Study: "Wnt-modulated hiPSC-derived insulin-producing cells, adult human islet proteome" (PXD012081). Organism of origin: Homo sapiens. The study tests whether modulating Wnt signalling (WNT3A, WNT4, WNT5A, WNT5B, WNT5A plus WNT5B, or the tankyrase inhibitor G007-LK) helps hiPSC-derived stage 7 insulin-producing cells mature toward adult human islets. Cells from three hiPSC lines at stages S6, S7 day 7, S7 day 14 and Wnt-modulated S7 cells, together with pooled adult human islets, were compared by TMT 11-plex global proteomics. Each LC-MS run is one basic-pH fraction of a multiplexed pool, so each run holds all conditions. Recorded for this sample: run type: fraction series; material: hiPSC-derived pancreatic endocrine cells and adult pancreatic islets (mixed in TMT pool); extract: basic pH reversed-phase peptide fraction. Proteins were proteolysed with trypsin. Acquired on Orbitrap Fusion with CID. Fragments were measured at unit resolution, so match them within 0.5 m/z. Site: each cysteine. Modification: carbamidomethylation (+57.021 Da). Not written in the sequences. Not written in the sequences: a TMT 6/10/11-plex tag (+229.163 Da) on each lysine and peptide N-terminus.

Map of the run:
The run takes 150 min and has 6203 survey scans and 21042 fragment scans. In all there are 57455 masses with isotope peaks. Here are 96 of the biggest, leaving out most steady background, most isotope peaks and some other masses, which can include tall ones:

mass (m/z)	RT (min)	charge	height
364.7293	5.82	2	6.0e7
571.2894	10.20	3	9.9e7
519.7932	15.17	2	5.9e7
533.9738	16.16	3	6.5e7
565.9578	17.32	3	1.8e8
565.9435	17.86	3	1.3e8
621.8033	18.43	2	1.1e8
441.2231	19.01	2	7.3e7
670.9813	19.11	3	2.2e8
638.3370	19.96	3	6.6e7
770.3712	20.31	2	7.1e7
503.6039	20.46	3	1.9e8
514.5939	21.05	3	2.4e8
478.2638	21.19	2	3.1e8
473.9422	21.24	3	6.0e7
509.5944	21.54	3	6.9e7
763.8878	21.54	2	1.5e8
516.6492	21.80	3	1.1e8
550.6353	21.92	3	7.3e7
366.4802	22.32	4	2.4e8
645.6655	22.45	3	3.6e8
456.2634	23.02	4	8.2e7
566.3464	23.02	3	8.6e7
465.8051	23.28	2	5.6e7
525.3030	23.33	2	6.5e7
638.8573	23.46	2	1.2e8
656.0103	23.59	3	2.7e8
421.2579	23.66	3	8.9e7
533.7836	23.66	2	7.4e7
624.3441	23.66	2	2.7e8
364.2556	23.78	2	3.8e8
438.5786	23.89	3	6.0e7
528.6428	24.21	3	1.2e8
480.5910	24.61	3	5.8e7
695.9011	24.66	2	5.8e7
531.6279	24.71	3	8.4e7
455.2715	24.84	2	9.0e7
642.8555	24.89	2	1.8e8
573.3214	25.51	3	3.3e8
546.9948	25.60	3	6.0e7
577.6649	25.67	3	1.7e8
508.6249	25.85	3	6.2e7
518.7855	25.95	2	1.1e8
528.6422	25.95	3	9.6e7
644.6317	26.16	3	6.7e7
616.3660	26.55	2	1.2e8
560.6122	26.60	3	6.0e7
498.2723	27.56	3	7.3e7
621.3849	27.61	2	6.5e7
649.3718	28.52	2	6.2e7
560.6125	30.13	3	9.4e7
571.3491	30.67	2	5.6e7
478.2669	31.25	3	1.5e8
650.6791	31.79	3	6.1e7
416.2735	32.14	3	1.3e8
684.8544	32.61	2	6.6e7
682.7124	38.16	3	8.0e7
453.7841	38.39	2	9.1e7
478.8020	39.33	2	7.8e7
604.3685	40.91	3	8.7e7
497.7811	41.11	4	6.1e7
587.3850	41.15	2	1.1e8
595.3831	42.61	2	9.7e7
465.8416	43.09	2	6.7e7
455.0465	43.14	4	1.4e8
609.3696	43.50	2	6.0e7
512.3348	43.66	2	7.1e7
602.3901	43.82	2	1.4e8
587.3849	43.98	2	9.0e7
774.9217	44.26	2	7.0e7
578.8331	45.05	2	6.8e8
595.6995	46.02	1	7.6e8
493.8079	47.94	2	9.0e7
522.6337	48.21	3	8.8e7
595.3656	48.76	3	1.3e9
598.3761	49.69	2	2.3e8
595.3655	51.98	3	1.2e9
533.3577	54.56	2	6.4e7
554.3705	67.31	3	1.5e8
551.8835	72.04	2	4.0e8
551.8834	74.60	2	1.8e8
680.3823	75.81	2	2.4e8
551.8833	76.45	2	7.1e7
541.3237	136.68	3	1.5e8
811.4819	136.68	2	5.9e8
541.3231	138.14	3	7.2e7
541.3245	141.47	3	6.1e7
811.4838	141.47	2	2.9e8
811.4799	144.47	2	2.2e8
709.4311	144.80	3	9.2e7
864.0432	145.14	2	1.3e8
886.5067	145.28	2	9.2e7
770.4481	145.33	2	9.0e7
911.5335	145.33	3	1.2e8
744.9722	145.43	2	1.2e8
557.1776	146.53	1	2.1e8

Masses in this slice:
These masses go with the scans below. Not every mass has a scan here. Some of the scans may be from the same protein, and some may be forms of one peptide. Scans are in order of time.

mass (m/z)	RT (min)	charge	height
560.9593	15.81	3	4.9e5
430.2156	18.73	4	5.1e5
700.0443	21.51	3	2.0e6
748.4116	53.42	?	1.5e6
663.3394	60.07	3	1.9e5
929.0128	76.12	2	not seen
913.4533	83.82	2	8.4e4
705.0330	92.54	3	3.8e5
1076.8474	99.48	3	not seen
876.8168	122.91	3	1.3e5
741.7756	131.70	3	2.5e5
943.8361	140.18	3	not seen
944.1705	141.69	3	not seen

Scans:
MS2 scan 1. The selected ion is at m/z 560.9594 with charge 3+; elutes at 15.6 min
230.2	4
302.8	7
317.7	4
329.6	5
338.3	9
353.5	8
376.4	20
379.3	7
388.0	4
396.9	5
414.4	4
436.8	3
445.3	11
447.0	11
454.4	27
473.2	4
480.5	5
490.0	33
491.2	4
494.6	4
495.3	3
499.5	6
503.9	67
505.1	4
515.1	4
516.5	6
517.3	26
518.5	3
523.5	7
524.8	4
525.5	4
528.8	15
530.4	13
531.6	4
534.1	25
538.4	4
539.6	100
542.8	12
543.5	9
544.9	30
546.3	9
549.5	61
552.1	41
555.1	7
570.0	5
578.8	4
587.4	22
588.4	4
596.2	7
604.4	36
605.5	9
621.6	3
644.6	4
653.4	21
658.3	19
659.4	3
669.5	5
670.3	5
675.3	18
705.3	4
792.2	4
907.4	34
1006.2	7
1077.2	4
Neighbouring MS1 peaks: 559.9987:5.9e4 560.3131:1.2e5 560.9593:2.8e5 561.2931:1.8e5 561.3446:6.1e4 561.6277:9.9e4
Leading candidate: EQM(+15.99)ASDVANNK
Assignment confidence: 99%
Assigned peaks:
mz,ion
376.4,y1
490.0,y2
604.4,y3
675.3,y4
338.3,y4++
705.3,b4
353.5,b4++
396.9,b5++
907.4,b6
454.4,b6++
503.9,b7++
539.6,b8++
596.2,b9++
658.3,y4-NH3
530.4,b8-H2O++
445.3,y6++ or b6-H2O++
587.4,b9-H2O++ or y3-NH3
605.5,y3 isotope
659.4,y4-NH3 isotope

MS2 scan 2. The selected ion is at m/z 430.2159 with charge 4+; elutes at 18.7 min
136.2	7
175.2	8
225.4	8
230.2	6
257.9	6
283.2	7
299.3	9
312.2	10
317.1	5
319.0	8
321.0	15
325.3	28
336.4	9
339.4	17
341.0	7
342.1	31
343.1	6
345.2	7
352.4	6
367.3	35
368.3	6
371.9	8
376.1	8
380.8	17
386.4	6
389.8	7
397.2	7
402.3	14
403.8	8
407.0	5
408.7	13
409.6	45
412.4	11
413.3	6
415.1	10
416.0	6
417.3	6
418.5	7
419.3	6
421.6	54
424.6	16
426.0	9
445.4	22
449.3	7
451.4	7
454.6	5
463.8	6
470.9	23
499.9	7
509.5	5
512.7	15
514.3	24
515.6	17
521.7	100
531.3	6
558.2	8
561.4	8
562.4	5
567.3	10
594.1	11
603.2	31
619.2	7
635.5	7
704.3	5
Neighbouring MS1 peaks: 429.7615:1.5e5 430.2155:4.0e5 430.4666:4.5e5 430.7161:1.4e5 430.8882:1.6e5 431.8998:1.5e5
Leading candidate: HFYTFTNEHHR
Assignment confidence: 99%
Assigned peaks:
mz,ion
175.2,y1
312.2,y2
449.3,y3
397.2,y6++
470.9,y7++
521.7,y8++
603.2,y9++
367.3,b1
514.3,b2
635.5,b8++
515.6,b10+++
339.4,b3++ or a1
426.0,precursor-H2O++++
136.2,imm(Y)
368.3,b1 isotope

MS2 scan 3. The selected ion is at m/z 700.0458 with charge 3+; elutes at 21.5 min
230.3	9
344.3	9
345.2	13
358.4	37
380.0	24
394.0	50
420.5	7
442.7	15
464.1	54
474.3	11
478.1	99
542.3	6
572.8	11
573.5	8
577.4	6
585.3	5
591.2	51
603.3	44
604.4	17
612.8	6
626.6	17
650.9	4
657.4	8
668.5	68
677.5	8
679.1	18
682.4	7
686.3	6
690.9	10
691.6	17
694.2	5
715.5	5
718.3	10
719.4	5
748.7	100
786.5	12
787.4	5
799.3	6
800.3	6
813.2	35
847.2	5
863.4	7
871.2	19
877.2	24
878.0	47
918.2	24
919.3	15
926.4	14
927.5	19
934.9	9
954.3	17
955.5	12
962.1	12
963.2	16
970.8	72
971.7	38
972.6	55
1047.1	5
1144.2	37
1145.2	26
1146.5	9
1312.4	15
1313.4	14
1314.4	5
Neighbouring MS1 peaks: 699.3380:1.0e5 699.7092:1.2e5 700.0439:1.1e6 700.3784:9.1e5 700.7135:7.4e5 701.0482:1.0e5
Leading candidate: QKAPAPEAEDEEVAR
Assignment confidence: 99%
Assigned peaks:
mz,ion
345.2,y3
474.3,y4
603.3,y5
718.3,y6
847.2,y7
918.2,y8
1047.1,y9
1144.2,y10
572.8,y10++
1312.4,y12
871.2,y14++
715.5,b2
358.4,b2++
786.5,b3
394.0,b3++
954.3,b5
478.1,b5++
591.2,b7++
626.6,b8++
690.9,b9++
748.7,b10++
813.2,b11++
877.2,b12++
927.5,b13++
604.4,y5 isotope
719.4,y6 isotope
787.4,b3 isotope
919.3,y8 isotope
1145.2,y10 isotope
1313.4,y12 isotope

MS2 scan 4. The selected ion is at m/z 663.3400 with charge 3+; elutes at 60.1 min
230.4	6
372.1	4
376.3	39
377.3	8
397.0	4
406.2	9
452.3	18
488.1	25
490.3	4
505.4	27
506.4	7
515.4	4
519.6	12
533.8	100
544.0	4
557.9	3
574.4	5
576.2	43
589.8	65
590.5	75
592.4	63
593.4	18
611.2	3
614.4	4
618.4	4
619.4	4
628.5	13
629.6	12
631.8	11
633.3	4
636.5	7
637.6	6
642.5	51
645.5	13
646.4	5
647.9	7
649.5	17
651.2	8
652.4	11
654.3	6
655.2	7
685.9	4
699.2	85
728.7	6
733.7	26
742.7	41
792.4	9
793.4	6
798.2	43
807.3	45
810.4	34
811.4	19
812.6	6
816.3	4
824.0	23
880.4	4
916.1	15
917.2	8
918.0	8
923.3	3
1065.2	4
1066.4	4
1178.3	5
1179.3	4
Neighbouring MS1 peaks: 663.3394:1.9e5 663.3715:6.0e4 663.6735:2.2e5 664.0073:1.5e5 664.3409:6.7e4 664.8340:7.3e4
Leading candidate: HM(+15.99)EVCYIFASEK
Assignment confidence: 99%
Assigned peaks:
mz,ion
376.3,y1
505.4,y2
592.4,y3
810.4,y5
544.0,y7++
589.8,b7++
699.2,b9++
742.7,b10++
807.3,b11++
574.4,y3-H2O
645.5,y4-H2O
798.2,b11-H2O++
377.3,y1 isotope
506.4,y2 isotope
593.4,y3 isotope

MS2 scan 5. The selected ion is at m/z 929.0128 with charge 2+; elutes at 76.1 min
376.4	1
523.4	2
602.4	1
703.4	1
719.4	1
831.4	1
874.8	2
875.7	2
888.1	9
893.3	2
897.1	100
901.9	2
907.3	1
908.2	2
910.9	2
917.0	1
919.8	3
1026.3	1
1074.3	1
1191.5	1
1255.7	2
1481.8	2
Leading candidate: TGTLTQNEM(+15.99)IFK
Assignment confidence: 90%
Assigned peaks:
mz,ion
523.4,y2
1481.8,b11
919.8,precursor-H2O++

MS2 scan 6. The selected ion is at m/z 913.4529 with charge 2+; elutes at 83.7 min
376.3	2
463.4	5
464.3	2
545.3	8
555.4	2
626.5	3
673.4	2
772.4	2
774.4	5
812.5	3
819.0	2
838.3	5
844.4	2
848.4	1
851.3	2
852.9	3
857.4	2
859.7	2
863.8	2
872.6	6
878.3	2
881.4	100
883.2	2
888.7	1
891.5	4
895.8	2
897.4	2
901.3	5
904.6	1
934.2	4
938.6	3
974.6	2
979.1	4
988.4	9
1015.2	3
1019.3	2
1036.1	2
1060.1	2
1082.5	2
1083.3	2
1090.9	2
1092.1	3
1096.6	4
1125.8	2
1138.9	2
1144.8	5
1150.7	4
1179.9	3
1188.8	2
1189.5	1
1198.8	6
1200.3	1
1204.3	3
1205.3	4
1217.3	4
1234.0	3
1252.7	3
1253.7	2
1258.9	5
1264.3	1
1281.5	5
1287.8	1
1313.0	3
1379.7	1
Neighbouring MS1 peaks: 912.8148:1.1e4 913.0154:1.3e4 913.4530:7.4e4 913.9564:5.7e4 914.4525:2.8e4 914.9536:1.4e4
Leading candidate: SLDQVTDM(+15.99)MIANSR
Assignment confidence: 50%
Runners-up: SLDQVTDMM(+15.99)IANSR - 40%
The site of the modification is ambiguous.
Assigned peaks under the best match:
mz,ion
838.3,y7
1281.5,y11
545.3,b3
772.4,b5
988.4,b7

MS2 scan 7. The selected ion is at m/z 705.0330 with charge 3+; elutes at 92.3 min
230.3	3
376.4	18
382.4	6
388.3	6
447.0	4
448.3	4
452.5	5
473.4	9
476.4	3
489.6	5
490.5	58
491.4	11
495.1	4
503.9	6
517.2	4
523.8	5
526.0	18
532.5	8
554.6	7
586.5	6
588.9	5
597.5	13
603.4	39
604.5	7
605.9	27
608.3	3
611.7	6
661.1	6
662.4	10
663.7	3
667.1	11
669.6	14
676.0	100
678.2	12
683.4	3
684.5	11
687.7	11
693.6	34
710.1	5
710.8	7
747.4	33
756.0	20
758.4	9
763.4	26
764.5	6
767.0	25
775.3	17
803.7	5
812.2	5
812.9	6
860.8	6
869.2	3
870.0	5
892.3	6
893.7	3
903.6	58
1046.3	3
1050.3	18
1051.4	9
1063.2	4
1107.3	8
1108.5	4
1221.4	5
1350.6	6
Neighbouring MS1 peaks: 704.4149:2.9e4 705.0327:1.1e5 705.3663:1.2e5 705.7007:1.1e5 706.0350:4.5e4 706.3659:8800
Leading candidate: VM(+15.99)EGLQFGNECLNK
Assignment confidence: 99%
Assigned peaks:
mz,ion
376.4,y1
490.5,y2
603.4,y3
763.4,y4
382.4,y4++
892.3,y5
503.9,y6++
532.5,y7++
605.9,y8++
669.6,y9++
476.4,b2
662.4,b4
775.3,b5
903.6,b6
526.0,b7++
1350.6,b10
676.0,b10++
756.0,b11++
473.4,y2-NH3
586.5,y3-NH3
667.1,b10-H2O++
448.3,a2
491.4,y2 isotope
604.5,y3 isotope
764.5,y4 isotope

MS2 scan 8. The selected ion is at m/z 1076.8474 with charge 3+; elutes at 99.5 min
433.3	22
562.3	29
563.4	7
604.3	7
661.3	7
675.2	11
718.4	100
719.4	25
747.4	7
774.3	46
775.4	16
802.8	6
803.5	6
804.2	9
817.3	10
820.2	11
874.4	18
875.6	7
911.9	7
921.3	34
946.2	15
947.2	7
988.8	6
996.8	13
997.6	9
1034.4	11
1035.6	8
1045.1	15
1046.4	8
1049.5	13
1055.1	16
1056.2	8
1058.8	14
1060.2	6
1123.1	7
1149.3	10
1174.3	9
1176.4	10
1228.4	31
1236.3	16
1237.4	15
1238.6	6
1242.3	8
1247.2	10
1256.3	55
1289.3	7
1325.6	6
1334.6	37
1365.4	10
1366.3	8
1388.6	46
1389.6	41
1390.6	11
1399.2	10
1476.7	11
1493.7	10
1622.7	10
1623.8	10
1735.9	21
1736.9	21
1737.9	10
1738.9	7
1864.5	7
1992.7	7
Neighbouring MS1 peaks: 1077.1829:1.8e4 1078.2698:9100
Leading candidate: LTCAVGDGGNDVSM(+15.99)IQESDCGVGVEGK
Assignment confidence: 99%
Assigned peaks:
mz,ion
433.3,y2
562.3,y3
661.3,y4
718.4,y5
817.3,y6
874.4,y7
1034.4,y8
1149.3,y9
1236.3,y10
1365.4,y11
1493.7,y12
747.4,y12++
804.2,y13++
921.3,y15++
1228.4,y22++
604.3,b3
675.2,b4
774.3,b5
946.2,b7
1060.2,b9
1174.3,b10
1289.3,b11
1388.6,b12
1622.7,b14
1735.9,b15
1992.7,b17
996.8,b17++
1256.3,b22++
1334.6,b24++
1476.7,y12-NH3
911.9,y15-H2O++
802.8,b14-H2O++
1247.2,b22-H2O++
563.4,y3 isotope
719.4,y5 isotope
775.4,b5 isotope
947.2,b7 isotope
1035.6,y8 isotope
1237.4,y10 isotope
1366.3,y11 isotope
1389.6,b12 isotope
1623.8,b14 isotope
1736.9,b15 isotope

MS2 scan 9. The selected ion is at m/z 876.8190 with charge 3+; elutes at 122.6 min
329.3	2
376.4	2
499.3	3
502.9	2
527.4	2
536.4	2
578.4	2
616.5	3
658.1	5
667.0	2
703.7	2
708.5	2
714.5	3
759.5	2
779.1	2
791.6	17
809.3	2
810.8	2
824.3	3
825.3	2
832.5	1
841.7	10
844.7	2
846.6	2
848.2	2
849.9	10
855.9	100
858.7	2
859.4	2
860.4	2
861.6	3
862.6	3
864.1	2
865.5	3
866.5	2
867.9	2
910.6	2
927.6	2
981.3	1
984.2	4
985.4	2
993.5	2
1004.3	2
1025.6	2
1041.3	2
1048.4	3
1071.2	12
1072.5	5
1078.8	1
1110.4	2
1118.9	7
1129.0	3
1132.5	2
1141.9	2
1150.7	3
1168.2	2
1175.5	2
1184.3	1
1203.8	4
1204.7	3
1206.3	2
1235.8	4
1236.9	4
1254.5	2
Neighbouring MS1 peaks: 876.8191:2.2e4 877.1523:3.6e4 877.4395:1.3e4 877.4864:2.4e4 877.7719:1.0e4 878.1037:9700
Leading candidate: VWM(+15.99)LTGDKLETATCTAK
Assignment confidence: 99%
Assigned peaks:
mz,ion
376.4,y1
984.2,y14++
1150.7,y16++
862.6,y6-H2O
867.9,y12-H2O++

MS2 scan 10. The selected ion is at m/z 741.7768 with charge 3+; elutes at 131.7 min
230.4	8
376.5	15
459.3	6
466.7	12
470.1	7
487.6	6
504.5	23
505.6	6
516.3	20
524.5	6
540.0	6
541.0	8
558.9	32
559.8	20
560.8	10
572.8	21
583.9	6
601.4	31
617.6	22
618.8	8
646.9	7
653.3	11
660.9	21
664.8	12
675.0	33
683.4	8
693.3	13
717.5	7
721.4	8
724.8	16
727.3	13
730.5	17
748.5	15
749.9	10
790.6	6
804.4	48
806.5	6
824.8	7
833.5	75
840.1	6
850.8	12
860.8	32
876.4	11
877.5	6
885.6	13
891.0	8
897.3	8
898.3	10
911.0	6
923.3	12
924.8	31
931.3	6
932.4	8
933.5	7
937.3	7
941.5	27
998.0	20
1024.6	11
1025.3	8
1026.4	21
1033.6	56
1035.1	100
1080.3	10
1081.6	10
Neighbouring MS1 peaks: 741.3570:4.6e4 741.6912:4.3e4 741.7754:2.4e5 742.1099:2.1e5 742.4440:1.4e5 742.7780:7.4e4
Leading candidate: LTDKNLGFQMLQK
Assignment confidence: 99%
Assigned peaks:
mz,ion
376.5,y1
504.5,y2
617.6,y3
748.5,y4
541.0,y7++
833.5,y10++
891.0,y11++
941.5,y12++
516.3,b5++
572.8,b6++
804.4,b10++
860.8,b11++
924.8,b12++
487.6,y2-NH3
505.6,y2 isotope

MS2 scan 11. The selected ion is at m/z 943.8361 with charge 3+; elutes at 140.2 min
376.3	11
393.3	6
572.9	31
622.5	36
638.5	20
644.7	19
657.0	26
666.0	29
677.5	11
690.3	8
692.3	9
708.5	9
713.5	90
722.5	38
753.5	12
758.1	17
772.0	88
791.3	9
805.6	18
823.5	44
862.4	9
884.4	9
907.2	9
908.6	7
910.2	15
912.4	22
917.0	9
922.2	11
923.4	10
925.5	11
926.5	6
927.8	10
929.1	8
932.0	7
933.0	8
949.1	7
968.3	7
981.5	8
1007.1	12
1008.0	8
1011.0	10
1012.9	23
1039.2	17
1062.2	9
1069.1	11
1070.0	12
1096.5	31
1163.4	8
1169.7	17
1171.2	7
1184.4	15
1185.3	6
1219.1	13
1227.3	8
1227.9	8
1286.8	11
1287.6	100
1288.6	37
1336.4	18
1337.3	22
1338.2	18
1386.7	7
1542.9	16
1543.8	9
Leading candidate: ENFCNIHVSLVPQLSATGEQK
Assignment confidence: 99%
Assigned peaks:
mz,ion
376.3,y1
690.3,y4
791.3,y5
862.4,y6
1287.6,y10
644.7,y10++
1386.7,y11
912.4,y15++
968.3,y16++
572.9,b7++
622.5,b8++
666.0,b9++
722.5,b10++
1542.9,b11
772.0,b11++
884.4,b13++
1163.4,b19++
713.5,b10-H2O++
932.0,b14-H2O++
1011.0,b16-H2O++
1288.6,y10 isotope
1543.8,b11 isotope

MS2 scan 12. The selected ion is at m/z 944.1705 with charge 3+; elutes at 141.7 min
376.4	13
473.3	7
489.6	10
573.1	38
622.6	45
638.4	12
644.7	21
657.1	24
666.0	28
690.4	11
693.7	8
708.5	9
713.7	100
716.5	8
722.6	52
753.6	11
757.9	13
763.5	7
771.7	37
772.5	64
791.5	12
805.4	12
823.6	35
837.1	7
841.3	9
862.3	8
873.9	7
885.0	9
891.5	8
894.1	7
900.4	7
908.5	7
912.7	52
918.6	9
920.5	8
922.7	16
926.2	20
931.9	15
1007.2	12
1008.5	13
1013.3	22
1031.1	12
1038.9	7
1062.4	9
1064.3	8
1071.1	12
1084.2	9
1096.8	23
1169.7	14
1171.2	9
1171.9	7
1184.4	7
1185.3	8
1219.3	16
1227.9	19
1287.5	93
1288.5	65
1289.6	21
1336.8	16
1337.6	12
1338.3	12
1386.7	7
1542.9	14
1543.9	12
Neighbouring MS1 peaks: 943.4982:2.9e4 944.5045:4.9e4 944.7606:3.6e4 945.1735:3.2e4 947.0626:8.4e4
Against scan 11, the neutral mass is about 1.00 Da heavier. The peaks in common include scan 11's b11++, y1, y4, y5, y6, y10, y10++ and y11.
Leading candidate: ENFCN(+0.98)IHVSLVPQLSATGEQK
Assignment confidence: 65%
Runners-up: EN(+0.98)FCNIHVSLVPQLSATGEQK - 15%
The site of the modification is ambiguous.
Assigned peaks under the best match:
mz,ion
376.4,y1
690.4,y4
791.5,y5
862.3,y6
1287.5,y10
644.7,y10++
1386.7,y11
693.7,y11++
473.3,b2
1008.5,b6
573.1,b7++
622.6,b8++
722.6,b10++
772.5,b11++
885.0,b13++
1071.1,b17++
1219.3,b20-H2O++
1062.4,y8 or b17-H2O++
1288.5,y10 isotope

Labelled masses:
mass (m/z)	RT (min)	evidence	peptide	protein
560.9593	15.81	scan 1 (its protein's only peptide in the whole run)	EQM(+15.99)ASDVANNK	DNMT3B (rests on one peptide)
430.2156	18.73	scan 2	HFYTFTNEHHR	DIS3
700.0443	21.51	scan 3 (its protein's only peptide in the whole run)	QKAPAPEAEDEEVAR	RDH13 (rests on one peptide)
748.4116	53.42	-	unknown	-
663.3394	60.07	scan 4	HM(+15.99)EVCYIFASEK	GEMIN4
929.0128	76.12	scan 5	TGTLTQNEM(+15.99)IFK	ATP9A (or a close relative)
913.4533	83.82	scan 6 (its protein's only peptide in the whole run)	SLDQVTDM(+15.99)MIANSR (site uncertain)	PARD6B (rests on one peptide)
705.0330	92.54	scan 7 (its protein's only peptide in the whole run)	VM(+15.99)EGLQFGNECLNK	CHMP6 (rests on one peptide)
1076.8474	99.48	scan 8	LTCAVGDGGNDVSM(+15.99)IQESDCGVGVEGK	ATP9A
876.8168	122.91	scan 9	VWM(+15.99)LTGDKLETATCTAK	ATP9A
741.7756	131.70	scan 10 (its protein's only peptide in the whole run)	LTDKNLGFQMLQK	SUGP2 (rests on one peptide)
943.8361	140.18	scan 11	ENFCNIHVSLVPQLSATGEQK	CTPS2
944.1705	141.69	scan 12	ENFCN(+0.98)IHVSLVPQLSATGEQK (uncertain)	CTPS2, if the peptide is right

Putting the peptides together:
- Scans 5, 8 and 9: 3 peptides of Probable phospholipid-transporting ATPase IIA (ATP9A, O75110). These scans cover residues 393-404, 673-689 and 779-805 of its 1047 residues. 1 of the peptides could also come from a close relative.